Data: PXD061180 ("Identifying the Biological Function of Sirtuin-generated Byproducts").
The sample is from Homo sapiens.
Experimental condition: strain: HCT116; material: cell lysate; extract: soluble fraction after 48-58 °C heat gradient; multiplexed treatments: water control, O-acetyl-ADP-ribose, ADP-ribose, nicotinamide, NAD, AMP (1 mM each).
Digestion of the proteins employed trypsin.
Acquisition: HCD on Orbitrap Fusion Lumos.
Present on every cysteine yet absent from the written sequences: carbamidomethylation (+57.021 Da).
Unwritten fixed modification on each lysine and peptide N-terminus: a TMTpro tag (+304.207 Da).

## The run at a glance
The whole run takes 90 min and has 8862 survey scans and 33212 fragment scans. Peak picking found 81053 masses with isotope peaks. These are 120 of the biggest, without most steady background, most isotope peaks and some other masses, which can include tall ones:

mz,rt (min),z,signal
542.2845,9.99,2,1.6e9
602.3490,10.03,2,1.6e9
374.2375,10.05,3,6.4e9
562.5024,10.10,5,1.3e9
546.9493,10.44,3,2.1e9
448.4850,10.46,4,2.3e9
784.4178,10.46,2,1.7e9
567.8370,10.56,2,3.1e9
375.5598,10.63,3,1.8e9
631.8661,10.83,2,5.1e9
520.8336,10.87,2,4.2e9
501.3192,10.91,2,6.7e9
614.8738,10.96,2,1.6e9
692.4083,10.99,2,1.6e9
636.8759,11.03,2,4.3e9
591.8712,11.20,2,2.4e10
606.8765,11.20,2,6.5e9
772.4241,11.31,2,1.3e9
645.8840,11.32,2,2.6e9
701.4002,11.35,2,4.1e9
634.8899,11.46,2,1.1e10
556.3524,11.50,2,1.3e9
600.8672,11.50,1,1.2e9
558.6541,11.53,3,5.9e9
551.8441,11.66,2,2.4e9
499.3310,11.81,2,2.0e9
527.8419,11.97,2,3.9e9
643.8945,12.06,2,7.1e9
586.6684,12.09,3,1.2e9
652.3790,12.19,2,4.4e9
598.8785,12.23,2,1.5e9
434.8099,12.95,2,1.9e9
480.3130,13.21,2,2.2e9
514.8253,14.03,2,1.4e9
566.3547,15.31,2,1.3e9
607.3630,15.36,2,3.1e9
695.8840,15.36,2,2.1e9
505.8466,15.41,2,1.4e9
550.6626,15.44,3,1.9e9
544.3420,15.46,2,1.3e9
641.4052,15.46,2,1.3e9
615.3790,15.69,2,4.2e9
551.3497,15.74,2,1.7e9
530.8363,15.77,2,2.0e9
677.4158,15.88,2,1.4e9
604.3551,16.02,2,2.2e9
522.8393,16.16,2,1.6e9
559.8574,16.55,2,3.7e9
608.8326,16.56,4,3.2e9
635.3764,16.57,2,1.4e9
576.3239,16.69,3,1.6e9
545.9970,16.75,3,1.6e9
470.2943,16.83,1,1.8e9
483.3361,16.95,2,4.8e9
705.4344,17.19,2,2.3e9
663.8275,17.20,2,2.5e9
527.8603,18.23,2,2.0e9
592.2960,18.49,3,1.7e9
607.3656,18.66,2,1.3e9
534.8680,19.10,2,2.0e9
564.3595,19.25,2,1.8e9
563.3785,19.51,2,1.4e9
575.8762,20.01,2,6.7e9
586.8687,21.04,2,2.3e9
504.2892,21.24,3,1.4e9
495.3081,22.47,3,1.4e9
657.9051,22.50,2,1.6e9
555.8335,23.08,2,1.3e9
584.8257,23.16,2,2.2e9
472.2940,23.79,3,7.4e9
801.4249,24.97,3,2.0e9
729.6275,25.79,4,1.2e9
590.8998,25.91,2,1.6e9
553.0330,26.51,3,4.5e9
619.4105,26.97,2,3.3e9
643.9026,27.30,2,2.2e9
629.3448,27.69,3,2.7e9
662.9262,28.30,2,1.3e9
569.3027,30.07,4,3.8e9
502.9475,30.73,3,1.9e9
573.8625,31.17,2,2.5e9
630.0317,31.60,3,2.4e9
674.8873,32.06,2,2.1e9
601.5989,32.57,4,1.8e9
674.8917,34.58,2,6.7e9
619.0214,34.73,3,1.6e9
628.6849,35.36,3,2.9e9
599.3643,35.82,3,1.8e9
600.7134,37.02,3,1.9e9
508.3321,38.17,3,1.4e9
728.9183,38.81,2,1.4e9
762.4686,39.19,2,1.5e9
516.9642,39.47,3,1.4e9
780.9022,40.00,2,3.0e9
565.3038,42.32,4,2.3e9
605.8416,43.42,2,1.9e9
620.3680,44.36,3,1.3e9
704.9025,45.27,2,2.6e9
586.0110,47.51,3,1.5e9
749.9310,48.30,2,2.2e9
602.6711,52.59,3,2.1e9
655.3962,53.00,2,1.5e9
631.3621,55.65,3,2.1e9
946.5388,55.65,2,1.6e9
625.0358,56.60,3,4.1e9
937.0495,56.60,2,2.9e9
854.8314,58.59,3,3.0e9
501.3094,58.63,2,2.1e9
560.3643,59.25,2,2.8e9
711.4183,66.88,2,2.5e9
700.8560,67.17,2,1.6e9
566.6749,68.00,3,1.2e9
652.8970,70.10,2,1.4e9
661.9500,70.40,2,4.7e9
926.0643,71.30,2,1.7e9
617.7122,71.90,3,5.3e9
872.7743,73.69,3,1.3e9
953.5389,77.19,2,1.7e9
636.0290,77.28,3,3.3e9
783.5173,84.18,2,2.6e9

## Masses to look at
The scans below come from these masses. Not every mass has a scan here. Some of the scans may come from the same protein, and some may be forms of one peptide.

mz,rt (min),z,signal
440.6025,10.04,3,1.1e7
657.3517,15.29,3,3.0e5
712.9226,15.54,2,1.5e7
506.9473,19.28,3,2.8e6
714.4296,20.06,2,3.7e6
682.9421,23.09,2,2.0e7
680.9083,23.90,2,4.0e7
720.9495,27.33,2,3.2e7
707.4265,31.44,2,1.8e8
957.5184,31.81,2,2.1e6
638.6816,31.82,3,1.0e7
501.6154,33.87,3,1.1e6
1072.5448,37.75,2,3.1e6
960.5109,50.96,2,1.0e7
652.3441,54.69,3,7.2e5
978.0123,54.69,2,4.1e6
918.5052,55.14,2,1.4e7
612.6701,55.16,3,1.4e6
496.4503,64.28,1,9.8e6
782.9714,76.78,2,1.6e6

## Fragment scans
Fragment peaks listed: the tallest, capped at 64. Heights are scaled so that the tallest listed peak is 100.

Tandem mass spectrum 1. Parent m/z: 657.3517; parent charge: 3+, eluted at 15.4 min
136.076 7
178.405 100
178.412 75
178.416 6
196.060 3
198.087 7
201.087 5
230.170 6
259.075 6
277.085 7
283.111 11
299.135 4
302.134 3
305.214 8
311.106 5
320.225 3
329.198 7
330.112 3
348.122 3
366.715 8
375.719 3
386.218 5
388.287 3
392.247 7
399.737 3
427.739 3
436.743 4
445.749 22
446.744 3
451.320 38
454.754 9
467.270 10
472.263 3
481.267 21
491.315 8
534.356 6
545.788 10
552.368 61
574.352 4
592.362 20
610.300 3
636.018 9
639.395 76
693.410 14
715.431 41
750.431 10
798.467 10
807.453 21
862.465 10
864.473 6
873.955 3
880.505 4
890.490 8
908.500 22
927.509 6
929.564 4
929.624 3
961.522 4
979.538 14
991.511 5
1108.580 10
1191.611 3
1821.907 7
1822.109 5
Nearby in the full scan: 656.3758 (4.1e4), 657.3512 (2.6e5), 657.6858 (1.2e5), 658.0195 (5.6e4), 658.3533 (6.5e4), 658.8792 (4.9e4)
Annotation:
| m/z | ion |
|---|---|
| 451.320 | y1 +K |
| 552.368 | y2 +T |
| 715.431 | y3 +Y |
| 862.465 | y4 +M[Oxidation] |
| 991.511 | y5 +E |
| 392.247 | b1 +S |
| 491.315 | b2 +V |
| 592.362 | b3 +T |
| 693.410 | b4 +T |
| 750.431 | b5 +G |
| 807.453 | b6 +G |
| 908.500 | b7 +T |
| 979.538 | b8 +A |
| 1108.580 | b9 +E |
| 534.356 | y2-H2O |
| 798.467 | y4-CH4SO |
| 927.509 | y5-CH4SO |
| 574.352 | b3-H2O |
| 890.490 | b7-H2O |
| 961.522 | b8-H2O |
| 1191.611 | b10-CH4SO |
| 880.505 | a7 |
| 636.018 | p-CH4SO 3+ |
| 302.134 | int TAE |
| 330.112 | int AEM[Oxidation]-H2O |
| 348.122 | int AEM[Oxidation] |
| 136.076 | imm(Y) |
| 305.214 | tag ion |
Candidate: SVTTGGTAEM[Oxidation]YTK
Confidence: 99%
Runners-up: none

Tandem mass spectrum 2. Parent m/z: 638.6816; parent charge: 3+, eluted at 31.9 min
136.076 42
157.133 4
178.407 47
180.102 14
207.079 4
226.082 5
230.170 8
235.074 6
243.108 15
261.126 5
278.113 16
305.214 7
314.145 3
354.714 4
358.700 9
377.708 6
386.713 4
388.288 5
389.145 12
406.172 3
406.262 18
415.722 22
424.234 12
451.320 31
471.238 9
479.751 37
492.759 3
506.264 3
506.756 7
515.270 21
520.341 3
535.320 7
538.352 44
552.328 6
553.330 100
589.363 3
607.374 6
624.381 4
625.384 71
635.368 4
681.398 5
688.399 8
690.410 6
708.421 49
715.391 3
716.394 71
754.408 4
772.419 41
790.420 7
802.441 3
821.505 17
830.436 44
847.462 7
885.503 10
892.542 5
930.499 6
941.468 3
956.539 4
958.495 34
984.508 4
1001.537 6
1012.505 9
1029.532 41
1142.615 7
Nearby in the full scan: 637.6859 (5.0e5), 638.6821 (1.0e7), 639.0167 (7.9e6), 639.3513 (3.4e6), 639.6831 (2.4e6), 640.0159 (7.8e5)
Annotation:
| m/z | ion |
|---|---|
| 451.320 | y1 +K |
| 538.352 | y2 +S |
| 625.384 | y3 +S |
| 772.419 | y4 +M[Oxidation] |
| 386.713 | y4 2+ |
| 885.503 | y5 +I |
| 956.539 | y6 +A |
| 406.262 | b1 +T |
| 553.330 | b2 +F |
| 716.394 | b3 +Y |
| 830.436 | b4 +N |
| 958.495 | b5 +Q |
| 1029.532 | b6 +A |
| 1142.615 | b7 +I |
| 520.341 | y2-H2O |
| 607.374 | y3-H2O |
| 708.421 | y4-CH4SO |
| 754.408 | y4-H2O |
| 354.714 | y4-CH4SO 2+ |
| 377.708 | y4-H2O 2+ |
| 821.505 | y5-CH4SO |
| 892.542 | y6-CH4SO |
| 535.320 | b2-H2O |
| 941.468 | b5-NH3 |
| 1012.505 | b6-NH3 |
| 688.399 | a3 |
| 802.441 | a4 |
| 930.499 | a5 |
| 1001.537 | a6 |
| 207.079 | int M[Oxidation]S-CO |
| 235.074 | int M[Oxidation]S |
| 243.108 | int NQ |
| 261.126 | int IM[Oxidation] |
| 278.113 | int YN |
| 314.145 | int NQA |
| 406.172 | int YNQ |
| 136.076 | imm(Y) |
| 305.214 | tag ion |
Candidate: TFYNQAIM[Oxidation]SSK
Confidence: 99%
Runners-up: none

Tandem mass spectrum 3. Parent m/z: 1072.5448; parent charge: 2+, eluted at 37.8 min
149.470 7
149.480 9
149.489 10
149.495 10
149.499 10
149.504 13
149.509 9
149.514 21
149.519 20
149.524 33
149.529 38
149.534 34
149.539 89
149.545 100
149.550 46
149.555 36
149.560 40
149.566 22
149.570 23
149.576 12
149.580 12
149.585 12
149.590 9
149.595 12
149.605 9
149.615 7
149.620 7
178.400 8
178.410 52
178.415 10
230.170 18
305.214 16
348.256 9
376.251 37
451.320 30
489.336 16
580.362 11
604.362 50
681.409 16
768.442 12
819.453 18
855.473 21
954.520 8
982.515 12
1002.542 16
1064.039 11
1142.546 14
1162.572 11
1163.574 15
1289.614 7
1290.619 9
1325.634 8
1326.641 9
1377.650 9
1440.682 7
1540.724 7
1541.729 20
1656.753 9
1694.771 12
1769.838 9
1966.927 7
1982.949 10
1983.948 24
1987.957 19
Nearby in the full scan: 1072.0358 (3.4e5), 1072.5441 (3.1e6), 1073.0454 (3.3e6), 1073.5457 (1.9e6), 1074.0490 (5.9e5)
Annotation:
| m/z | ion |
|---|---|
| 451.320 | y1 +K |
| 580.362 | y2 +E |
| 681.409 | y3 +T |
| 768.442 | y4 +S |
| 855.473 | y5 +S |
| 1002.542 | y6 +F |
| 1162.572 | y7 +C |
| 1325.634 | y8 +Y |
| 1540.724 | y10 +TN |
| 376.251 | b1 +A |
| 489.336 | b2 +L |
| 604.362 | b3 +D |
| 819.453 | b5 +TN |
| 982.515 | b6 +Y |
| 1142.546 | b7 +C |
| 1289.614 | b8 +F |
| 348.256 | a1 |
| 954.520 | a6 |
| 1064.039 | p-NH3 2+ |
| 305.214 | tag ion |
| 1163.574 | y7 13C |
| 1290.619 | b8 13C |
| 1326.641 | y8 13C |
Candidate: ALDTNYCFSSTEK
Confidence: 99%
Runners-up: none

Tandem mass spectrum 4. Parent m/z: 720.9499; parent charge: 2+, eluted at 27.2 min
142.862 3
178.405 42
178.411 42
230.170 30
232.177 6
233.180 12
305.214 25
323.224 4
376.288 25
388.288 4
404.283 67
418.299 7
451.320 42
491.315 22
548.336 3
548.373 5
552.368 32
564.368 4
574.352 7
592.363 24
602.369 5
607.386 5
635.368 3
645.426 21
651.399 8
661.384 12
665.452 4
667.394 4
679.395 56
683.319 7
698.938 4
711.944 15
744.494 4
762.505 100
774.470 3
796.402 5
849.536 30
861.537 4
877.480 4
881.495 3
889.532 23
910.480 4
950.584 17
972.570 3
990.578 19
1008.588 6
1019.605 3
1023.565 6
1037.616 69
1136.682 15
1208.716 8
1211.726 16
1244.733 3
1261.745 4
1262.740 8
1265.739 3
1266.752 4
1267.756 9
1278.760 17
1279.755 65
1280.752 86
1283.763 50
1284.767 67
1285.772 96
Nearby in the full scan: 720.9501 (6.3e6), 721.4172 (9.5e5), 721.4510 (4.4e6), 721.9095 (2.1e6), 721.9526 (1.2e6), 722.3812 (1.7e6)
Annotation:
| m/z | ion |
|---|---|
| 451.320 | y1 +K |
| 552.368 | y2 +T |
| 665.452 | y3 +L |
| 762.505 | y4 +P |
| 849.536 | y5 +S |
| 950.584 | y6 +T |
| 1037.616 | y7 +S |
| 404.283 | b1 +V |
| 491.315 | b2 +S |
| 592.363 | b3 +T |
| 679.395 | b4 +S |
| 889.532 | b6 +PL |
| 990.578 | b7 +T |
| 744.494 | y4-H2O |
| 1019.605 | y7-H2O |
| 574.352 | b3-H2O |
| 661.384 | b4-H2O |
| 972.570 | b7-H2O |
| 376.288 | a1 |
| 564.368 | a3 |
| 651.399 | a4 |
| 861.537 | a6 |
| 711.944 | p-H2O 2+ |
| 305.214 | tag ion |
Candidate: VSTSPLTK
Confidence: 99%
Runners-up: none
Further peaks fit a co-eluting peptide: LLNESEK (2+), giving b3 645.426, y3 667.394, b4 774.470, y5 910.480, y6 1023.565

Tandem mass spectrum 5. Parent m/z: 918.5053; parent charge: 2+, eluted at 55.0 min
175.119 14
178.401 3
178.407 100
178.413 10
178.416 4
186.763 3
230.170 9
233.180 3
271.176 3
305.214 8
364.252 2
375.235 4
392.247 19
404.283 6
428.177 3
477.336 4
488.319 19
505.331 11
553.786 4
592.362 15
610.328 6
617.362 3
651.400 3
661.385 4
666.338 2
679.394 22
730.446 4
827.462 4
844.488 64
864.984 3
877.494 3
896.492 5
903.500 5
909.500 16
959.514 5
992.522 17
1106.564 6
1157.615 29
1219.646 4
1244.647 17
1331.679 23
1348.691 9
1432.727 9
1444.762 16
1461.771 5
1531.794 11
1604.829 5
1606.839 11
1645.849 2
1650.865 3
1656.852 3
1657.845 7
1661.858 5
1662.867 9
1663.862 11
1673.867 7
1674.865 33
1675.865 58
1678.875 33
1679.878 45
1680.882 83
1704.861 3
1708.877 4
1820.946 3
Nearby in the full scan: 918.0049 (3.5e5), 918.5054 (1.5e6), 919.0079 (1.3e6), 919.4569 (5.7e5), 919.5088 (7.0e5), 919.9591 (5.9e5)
Annotation:
| m/z | ion |
|---|---|
| 175.119 | y1 +R |
| 375.235 | y3 +SL |
| 488.319 | y4 +L |
| 617.362 | y5 +E |
| 730.446 | y6 +L |
| 844.488 | y7 +N |
| 959.514 | y8 +D |
| 1157.615 | y10 +PT |
| 1244.647 | y11 +S |
| 1331.679 | y12 +S |
| 666.338 | y12 2+ |
| 1444.762 | y13 +L |
| 392.247 | b1 +S |
| 505.331 | b2 +L |
| 592.362 | b3 +S |
| 679.394 | b4 +S |
| 877.494 | b6 +PT |
| 992.522 | b7 +D |
| 1106.564 | b8 +N |
| 1219.646 | b9 +L |
| 1348.691 | b10 +E |
| 1461.771 | b11 +L |
| 271.176 | y2-NH3 |
| 827.462 | y7-NH3 |
| 661.385 | b4-H2O |
| 1531.794 | b12-NH3 |
| 364.252 | a1 |
| 477.336 | a2 |
| 651.400 | a4 |
| 909.500 | p-H2O 2+ |
| 428.177 | int PTDN |
| 305.214 | tag ion |
Candidate: SLSSPTDNLELSLR
Confidence: 99%
Runners-up: none

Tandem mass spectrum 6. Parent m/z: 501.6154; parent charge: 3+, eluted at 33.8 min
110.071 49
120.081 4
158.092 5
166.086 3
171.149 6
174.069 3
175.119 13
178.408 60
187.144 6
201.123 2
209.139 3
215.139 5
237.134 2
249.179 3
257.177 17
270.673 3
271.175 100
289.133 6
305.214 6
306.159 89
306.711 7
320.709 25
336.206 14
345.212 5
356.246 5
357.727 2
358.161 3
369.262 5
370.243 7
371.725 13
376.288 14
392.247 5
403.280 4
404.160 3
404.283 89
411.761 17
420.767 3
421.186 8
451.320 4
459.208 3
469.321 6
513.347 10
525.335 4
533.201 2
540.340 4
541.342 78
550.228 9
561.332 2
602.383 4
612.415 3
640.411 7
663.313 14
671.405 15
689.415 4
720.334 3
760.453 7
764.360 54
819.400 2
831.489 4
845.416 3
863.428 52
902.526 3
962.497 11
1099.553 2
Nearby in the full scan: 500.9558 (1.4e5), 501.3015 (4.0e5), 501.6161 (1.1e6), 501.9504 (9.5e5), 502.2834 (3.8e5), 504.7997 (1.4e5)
Annotation:
| m/z | ion |
|---|---|
| 175.119 | y1 +R |
| 306.159 | y2 +M |
| 421.186 | y3 +D |
| 550.228 | y4 +E |
| 663.313 | y5 +L |
| 764.360 | y6 +T |
| 863.428 | y7 +V |
| 962.497 | y8 +V |
| 1099.553 | y9 +H |
| 404.283 | b1 +V |
| 541.342 | b2 +H |
| 271.175 | b2 2+ |
| 640.411 | b3 +V |
| 320.709 | b3 2+ |
| 370.243 | b4 2+ +V |
| 420.767 | b5 2+ +T |
| 158.092 | y1-NH3 |
| 289.133 | y2-NH3 |
| 404.160 | y3-NH3 |
| 533.201 | y4-NH3 |
| 845.416 | y7-H2O |
| 411.761 | b5-H2O 2+ |
| 376.288 | a1 |
| 513.347 | a2 |
| 612.415 | a3 |
| 187.144 | int TL-CO |
| 201.123 | int VT |
| 209.139 | int HV-CO |
| 215.139 | int TL |
| 237.134 | int HV |
| 358.161 | int LED |
| 459.208 | int TLED |
| 110.071 | imm(H) |
| 305.214 | tag ion |
Candidate: VHVVTLEDMR
Confidence: 99%
Runners-up: none

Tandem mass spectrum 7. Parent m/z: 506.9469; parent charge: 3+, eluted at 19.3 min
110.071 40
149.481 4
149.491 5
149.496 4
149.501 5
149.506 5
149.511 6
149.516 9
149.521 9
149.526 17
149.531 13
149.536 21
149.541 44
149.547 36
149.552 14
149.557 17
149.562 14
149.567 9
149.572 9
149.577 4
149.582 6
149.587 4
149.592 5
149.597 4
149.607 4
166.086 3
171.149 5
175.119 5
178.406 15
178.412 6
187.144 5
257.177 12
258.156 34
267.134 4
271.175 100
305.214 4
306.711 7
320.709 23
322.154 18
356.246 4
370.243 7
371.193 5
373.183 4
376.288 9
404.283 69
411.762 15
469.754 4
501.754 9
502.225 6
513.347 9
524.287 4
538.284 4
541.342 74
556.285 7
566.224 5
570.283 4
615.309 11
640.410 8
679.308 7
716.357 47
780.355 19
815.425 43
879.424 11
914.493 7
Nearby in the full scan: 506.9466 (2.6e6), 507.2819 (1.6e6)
Relative to scan 6, this peptide measures about 15.99 Da heavier. The peaks in common include that scan's b1, b2, b2 2+, b3, b3 2+, b4 2+ and y1. Shifted by that mass: scan 6's y2 to 322.154, y4 to 566.224, y5 to 679.308, y6 to 780.355, y7 to 879.424.
Annotation:
| m/z | ion |
|---|---|
| 175.119 | y1 +R |
| 322.154 | y2 +M[Oxidation] |
| 566.224 | y4 +ED |
| 679.308 | y5 +L |
| 780.355 | y6 +T |
| 879.424 | y7 +V |
| 404.283 | b1 +V |
| 541.342 | b2 +H |
| 271.175 | b2 2+ |
| 640.410 | b3 +V |
| 320.709 | b3 2+ |
| 370.243 | b4 2+ +V |
| 258.156 | y2-CH4SO |
| 373.183 | y3-CH4SO |
| 502.225 | y4-CH4SO |
| 615.309 | y5-CH4SO |
| 716.357 | y6-CH4SO |
| 815.425 | y7-CH4SO |
| 914.493 | y8-CH4SO |
| 411.762 | b5-H2O 2+ |
| 376.288 | a1 |
| 513.347 | a2 |
| 110.071 | imm(H) |
| 305.214 | tag ion |
Candidate: VHVVTLEDM[Oxidation]R
Confidence: 99%
Runners-up: none

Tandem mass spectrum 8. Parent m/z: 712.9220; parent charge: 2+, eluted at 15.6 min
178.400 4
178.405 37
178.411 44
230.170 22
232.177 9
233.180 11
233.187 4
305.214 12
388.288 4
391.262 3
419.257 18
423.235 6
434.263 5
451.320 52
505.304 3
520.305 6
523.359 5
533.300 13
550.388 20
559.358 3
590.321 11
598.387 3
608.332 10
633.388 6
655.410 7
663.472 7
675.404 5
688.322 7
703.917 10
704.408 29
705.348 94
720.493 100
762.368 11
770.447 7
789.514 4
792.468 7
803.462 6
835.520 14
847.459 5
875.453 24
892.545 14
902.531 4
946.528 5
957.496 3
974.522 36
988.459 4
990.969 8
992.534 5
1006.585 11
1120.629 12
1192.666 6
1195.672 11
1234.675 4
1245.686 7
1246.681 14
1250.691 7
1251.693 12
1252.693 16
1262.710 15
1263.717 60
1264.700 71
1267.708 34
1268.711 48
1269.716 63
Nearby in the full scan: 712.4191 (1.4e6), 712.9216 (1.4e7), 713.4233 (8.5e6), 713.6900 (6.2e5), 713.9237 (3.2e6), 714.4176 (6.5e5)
Annotation:
| m/z | ion |
|---|---|
| 451.320 | y1 +K |
| 550.388 | y2 +V |
| 663.472 | y3 +L |
| 720.493 | y4 +G |
| 835.520 | y5 +N[Deamidated] |
| 892.545 | y6 +G |
| 1006.585 | y7 +N |
| 419.257 | b1 +N |
| 533.300 | b2 +N |
| 590.321 | b3 +G |
| 705.348 | b4 +N[Deamidated] |
| 762.368 | b5 +G |
| 875.453 | b6 +L |
| 974.522 | b7 +V |
| 688.322 | b4-NH3 |
| 957.496 | b7-NH3 |
| 391.262 | a1 |
| 505.304 | a2 |
| 847.459 | a6 |
| 946.528 | a7 |
| 703.917 | p-H2O 2+ |
| 704.408 | p-NH3 2+ |
| 305.214 | tag ion |
Candidate: NNGN[Deamidated]GLVK
Confidence: 99%
Runners-up: none

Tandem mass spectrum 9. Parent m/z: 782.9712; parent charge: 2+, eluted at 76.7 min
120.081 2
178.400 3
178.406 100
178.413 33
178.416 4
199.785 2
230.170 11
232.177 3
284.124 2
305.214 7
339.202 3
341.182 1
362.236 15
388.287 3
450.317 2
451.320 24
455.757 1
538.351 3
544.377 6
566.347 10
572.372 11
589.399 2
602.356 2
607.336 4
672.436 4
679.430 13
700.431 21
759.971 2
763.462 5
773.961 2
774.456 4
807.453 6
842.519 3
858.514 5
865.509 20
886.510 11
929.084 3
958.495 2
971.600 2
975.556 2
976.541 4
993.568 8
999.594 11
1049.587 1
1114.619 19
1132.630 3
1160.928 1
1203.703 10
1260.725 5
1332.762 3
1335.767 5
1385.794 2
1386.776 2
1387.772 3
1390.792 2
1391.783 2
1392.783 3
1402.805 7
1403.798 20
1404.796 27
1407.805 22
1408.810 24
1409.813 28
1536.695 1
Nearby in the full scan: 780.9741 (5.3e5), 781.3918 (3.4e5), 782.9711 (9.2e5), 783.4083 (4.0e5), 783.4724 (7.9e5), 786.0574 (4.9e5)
Annotation:
| m/z | ion |
|---|---|
| 451.320 | y1 +K |
| 566.347 | y2 +D |
| 679.430 | y3 +L |
| 865.509 | y4 +W |
| 993.568 | y5 +Q |
| 1203.703 | y7 +PL |
| 602.356 | y7 2+ |
| 362.236 | b1 +G |
| 572.372 | b3 +PL |
| 700.431 | b4 +Q |
| 886.510 | b5 +W |
| 999.594 | b6 +L |
| 1114.619 | b7 +D |
| 975.556 | y5-H2O |
| 976.541 | y5-NH3 |
| 544.377 | a3 |
| 672.436 | a4 |
| 858.514 | a5 |
| 971.600 | a6 |
| 773.961 | p-H2O 2+ |
| 774.456 | p-NH3 2+ |
| 339.202 | int PLQ |
| 305.214 | tag ion |
Candidate: GPLQWLDK
Confidence: 99%
Runners-up: none

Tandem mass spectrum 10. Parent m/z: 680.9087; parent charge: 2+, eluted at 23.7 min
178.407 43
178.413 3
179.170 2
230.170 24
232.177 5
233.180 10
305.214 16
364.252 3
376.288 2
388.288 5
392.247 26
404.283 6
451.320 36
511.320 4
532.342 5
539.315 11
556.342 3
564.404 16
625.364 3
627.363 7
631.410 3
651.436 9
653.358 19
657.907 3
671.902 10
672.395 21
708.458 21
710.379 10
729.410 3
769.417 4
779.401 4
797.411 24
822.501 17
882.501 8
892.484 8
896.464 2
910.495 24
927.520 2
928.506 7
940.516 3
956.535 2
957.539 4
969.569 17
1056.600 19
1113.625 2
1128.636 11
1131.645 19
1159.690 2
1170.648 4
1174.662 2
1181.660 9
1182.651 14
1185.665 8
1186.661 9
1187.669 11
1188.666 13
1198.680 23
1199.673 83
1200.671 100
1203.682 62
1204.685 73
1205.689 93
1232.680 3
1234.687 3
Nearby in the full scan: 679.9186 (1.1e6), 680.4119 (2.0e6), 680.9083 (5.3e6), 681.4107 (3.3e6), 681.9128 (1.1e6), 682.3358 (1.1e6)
Annotation:
| m/z | ion |
|---|---|
| 451.320 | y1 +K |
| 564.404 | y2 +L |
| 651.436 | y3 +S |
| 708.458 | y4 +G |
| 822.501 | y5 +N |
| 969.569 | y6 +F |
| 392.247 | b1 +S |
| 539.315 | b2 +F |
| 653.358 | b3 +N |
| 710.379 | b4 +G |
| 797.411 | b5 +S |
| 910.495 | b6 +L |
| 779.401 | b5-H2O |
| 892.484 | b6-H2O |
| 364.252 | a1 |
| 511.320 | a2 |
| 625.364 | a3 |
| 769.417 | a5 |
| 882.501 | a6 |
| 671.902 | p-H2O 2+ |
| 672.395 | p-NH3 2+ |
| 305.214 | tag ion |
Candidate: SFNGSLK
Confidence: 99%
Runners-up: none

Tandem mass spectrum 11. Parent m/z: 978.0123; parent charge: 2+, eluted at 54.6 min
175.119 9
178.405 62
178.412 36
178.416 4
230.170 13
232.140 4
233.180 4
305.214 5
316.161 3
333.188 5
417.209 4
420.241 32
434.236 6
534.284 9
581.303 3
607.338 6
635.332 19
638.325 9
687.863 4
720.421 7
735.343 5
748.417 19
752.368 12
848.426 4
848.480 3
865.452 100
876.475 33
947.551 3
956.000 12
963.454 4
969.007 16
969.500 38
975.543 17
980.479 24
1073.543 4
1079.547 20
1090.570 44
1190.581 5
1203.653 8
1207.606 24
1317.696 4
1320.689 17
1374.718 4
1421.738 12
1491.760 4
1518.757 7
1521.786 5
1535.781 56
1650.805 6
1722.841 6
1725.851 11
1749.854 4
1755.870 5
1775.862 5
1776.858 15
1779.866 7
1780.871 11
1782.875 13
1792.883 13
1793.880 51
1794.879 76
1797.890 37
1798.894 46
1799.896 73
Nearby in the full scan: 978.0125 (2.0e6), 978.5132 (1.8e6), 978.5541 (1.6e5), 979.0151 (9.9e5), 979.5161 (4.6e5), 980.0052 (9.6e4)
Annotation:
| m/z | ion |
|---|---|
| 175.119 | y1 +R |
| 232.140 | y2 +G |
| 333.188 | y3 +T |
| 434.236 | y4 +T |
| 581.303 | y5 +F |
| 638.325 | y6 +G |
| 752.368 | y7 +N |
| 865.452 | y8 +I |
| 980.479 | y9 +D |
| 1079.547 | y10 +V |
| 1207.606 | y11 +Q |
| 1320.689 | y12 +L |
| 1421.738 | y13 +T |
| 1535.781 | y14 +N |
| 420.241 | b1 +D |
| 534.284 | b2 +N |
| 635.332 | b3 +T |
| 748.417 | b4 +L |
| 876.475 | b5 +Q |
| 975.543 | b6 +V |
| 1090.570 | b7 +D |
| 1203.653 | b8 +I |
| 1317.696 | b9 +N |
| 1374.718 | b10 +G |
| 1521.786 | b11 +F |
| 316.161 | y3-NH3 |
| 417.209 | y4-NH3 |
| 735.343 | y7-NH3 |
| 848.426 | y8-NH3 |
| 963.454 | y9-NH3 |
| 1190.581 | y11-NH3 |
| 1518.757 | y14-NH3 |
| 1073.543 | b7-NH3 |
| 607.338 | a3 |
| 720.421 | a4 |
| 848.480 | a5 |
| 947.551 | a6 |
| 969.007 | p-H2O 2+ |
| 969.500 | p-NH3 2+ |
| 305.214 | tag ion |
Candidate: DNTLQVDINGFTTGR
Confidence: 99%
Runners-up: none

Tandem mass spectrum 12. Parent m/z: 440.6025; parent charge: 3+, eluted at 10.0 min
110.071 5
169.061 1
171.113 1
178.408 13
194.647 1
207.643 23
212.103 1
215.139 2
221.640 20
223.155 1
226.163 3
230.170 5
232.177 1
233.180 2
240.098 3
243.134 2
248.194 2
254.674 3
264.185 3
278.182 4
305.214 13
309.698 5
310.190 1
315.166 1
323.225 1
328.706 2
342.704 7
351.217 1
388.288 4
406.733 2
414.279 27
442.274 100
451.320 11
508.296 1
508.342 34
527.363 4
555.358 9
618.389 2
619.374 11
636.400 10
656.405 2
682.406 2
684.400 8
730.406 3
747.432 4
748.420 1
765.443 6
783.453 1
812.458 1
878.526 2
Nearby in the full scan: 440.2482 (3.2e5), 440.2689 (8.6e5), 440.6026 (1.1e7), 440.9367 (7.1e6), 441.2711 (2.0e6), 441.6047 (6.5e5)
Annotation:
| m/z | ion |
|---|---|
| 451.320 | y1 +K |
| 226.163 | y1 2+ |
| 508.342 | y2 +G |
| 254.674 | y2 2+ |
| 636.400 | y3 +Q |
| 684.400 | b4 |
| 812.458 | b5 +Q |
| 618.389 | y3-H2O |
| 619.374 | y3-NH3 |
| 310.190 | y3-NH3 2+ |
| 656.405 | a4 |
| 305.214 | tag ion |
Candidate: NPPAQGK
Confidence: 80%
Runners-up: none

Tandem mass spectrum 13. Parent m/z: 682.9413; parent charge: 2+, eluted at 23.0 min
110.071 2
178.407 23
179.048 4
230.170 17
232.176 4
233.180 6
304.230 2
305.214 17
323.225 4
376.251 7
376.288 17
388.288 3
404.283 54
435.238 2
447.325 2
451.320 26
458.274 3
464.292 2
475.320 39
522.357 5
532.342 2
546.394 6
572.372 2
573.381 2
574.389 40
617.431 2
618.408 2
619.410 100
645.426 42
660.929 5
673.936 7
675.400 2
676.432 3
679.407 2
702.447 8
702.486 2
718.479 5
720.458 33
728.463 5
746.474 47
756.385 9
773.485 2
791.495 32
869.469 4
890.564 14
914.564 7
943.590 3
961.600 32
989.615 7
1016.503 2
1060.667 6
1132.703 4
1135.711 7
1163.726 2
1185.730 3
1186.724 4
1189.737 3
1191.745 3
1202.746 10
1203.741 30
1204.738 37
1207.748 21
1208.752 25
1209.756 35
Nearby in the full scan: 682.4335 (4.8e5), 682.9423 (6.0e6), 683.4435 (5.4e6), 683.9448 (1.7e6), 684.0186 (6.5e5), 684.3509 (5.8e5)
Annotation:
| m/z | ion |
|---|---|
| 451.320 | y1 +K |
| 522.357 | y2 +A |
| 619.410 | y3 +P |
| 720.458 | y4 +T |
| 791.495 | y5 +A |
| 890.564 | y6 +V |
| 961.600 | y7 +A |
| 404.283 | b1 +V |
| 475.320 | b2 +A |
| 574.389 | b3 +V |
| 645.426 | b4 +A |
| 746.474 | b5 +T |
| 914.564 | b7 +PA |
| 702.447 | y4-H2O |
| 773.485 | y5-H2O |
| 943.590 | y7-H2O |
| 728.463 | b5-H2O |
| 376.288 | a1 |
| 447.325 | a2 |
| 546.394 | a3 |
| 617.431 | a4 |
| 718.479 | a5 |
| 673.936 | p-H2O 2+ |
| 305.214 | tag ion |
Candidate: VAVATPAK
Confidence: 99%
Runners-up: none

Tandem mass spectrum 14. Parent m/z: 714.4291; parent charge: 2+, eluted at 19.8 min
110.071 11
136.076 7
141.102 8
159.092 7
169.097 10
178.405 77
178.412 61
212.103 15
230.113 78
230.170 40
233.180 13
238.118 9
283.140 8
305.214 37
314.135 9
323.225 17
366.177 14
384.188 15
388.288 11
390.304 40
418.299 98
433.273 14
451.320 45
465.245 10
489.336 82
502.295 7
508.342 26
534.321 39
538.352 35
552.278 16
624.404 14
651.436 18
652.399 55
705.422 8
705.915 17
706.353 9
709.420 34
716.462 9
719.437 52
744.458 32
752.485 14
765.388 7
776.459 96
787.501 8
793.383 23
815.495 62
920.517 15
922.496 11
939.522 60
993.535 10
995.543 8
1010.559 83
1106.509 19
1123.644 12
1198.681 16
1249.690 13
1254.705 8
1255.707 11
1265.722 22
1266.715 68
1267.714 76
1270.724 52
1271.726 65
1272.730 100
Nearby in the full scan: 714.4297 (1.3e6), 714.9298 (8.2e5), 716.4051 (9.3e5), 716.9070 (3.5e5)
Annotation:
| m/z | ion |
|---|---|
| 451.320 | y1 +K |
| 508.342 | y2 +G |
| 719.437 | y4 +PN |
| 776.459 | y5 +G |
| 939.522 | y6 +Y |
| 1010.559 | y7 +A |
| 418.299 | b1 +I |
| 489.336 | b2 +A |
| 652.399 | b3 +Y |
| 709.420 | b4 +G |
| 920.517 | b6 +PN |
| 922.496 | y6-NH3 |
| 993.535 | y7-NH3 |
| 390.304 | a1 |
| 624.404 | a3 |
| 705.422 | p-H2O 2+ |
| 705.915 | p-NH3 2+ |
| 136.076 | imm(Y) |
| 305.214 | tag ion |
Candidate: IAYGPNGK
Confidence: 99%
Runners-up: none

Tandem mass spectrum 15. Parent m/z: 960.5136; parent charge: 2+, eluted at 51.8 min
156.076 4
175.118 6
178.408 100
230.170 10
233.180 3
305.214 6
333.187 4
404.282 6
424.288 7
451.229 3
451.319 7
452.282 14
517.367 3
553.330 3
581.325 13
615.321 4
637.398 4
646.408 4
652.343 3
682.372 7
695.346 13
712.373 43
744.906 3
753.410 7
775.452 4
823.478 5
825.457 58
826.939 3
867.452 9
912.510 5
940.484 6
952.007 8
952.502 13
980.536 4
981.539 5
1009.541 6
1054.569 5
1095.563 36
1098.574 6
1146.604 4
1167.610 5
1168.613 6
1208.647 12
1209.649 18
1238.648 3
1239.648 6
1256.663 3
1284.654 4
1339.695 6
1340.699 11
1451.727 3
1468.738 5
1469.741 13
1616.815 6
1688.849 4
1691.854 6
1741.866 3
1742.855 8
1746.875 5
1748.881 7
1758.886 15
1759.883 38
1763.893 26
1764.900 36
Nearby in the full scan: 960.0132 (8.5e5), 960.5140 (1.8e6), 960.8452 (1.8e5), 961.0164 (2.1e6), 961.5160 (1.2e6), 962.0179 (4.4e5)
Annotation:
| m/z | ion |
|---|---|
| 175.118 | y1 +R |
| 333.187 | y3 +AS |
| 615.321 | y6 +PAN |
| 712.373 | y7 +P |
| 825.457 | y8 +I |
| 940.484 | y9 +D |
| 1167.610 | y11 +NL |
| 1238.648 | y12 +A |
| 1339.695 | y13 +T |
| 1468.738 | y14 +E |
| 452.282 | b1 +F |
| 581.325 | b2 +E |
| 682.372 | b3 +T |
| 753.410 | b4 +A |
| 867.452 | b5 +N |
| 980.536 | b6 +L |
| 1095.563 | b7 +D |
| 1208.647 | b8 +I |
| 695.346 | y7-NH3 |
| 424.288 | a1 |
| 553.330 | a2 |
| 451.229 | int PPANA |
| 305.214 | tag ion |
| 981.539 | b6 13C |
| 1168.613 | y11 13C |
| 1209.649 | b8 13C |
Candidate: FETANLDIPPANASR
Confidence: 99%
Runners-up: none

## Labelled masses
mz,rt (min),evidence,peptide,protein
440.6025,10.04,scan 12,NPPAQGK (uncertain),"RBM12, if the peptide is right"
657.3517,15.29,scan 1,SVTTGGTAEM[Oxidation]YTK,NQO2
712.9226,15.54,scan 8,NNGN[Deamidated]GLVK,RBM12
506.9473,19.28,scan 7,VHVVTLEDM[Oxidation]R,RBM12
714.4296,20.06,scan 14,IAYGPNGK,RBM12
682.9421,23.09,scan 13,VAVATPAK,NCL
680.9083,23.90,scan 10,SFNGSLK,NQO2
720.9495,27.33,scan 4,VSTSPLTK,TMX2
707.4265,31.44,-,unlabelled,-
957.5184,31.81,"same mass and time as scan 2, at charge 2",TFYNQAIM[Oxidation]SSK,MCCC2
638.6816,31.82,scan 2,TFYNQAIM[Oxidation]SSK,MCCC2
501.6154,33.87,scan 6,VHVVTLEDMR,RBM12
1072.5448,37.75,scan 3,ALDTNYCFSSTEK,TGFB1
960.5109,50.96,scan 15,FETANLDIPPANASR,RBM12
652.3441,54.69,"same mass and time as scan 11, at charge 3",DNTLQVDINGFTTGR,TGFB1
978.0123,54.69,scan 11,DNTLQVDINGFTTGR,TGFB1
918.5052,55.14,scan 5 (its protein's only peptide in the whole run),SLSSPTDNLELSLR,GIT1 (rests on one peptide)
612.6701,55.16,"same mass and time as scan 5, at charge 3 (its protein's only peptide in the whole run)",SLSSPTDNLELSLR,GIT1 (rests on one peptide)
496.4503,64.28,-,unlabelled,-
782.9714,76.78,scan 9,GPLQWLDK,SMAD9 (or a close relative)

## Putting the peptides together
- Scans 1 and 10: 2 peptides of Ribosyldihydronicotinamide dehydrogenase [quinone] (NQO2, P16083). These scans cover residues 17-23 and 146-158 of its 231 residues.
- Scans 3 and 11: 2 peptides of Transforming growth factor beta-1 proprotein (TGFB1, P01137). These scans cover residues 229-243 and 279-291 of its 390 residues.
- Scans 6, 7, 8, 14 and 15: 4 peptides of RNA-binding protein 12 (RBM12, Q9NTZ6). These scans cover residues 90-104, 342-349, 462-469 and 616-625 of its 932 residues. Scan 12 may belong here too.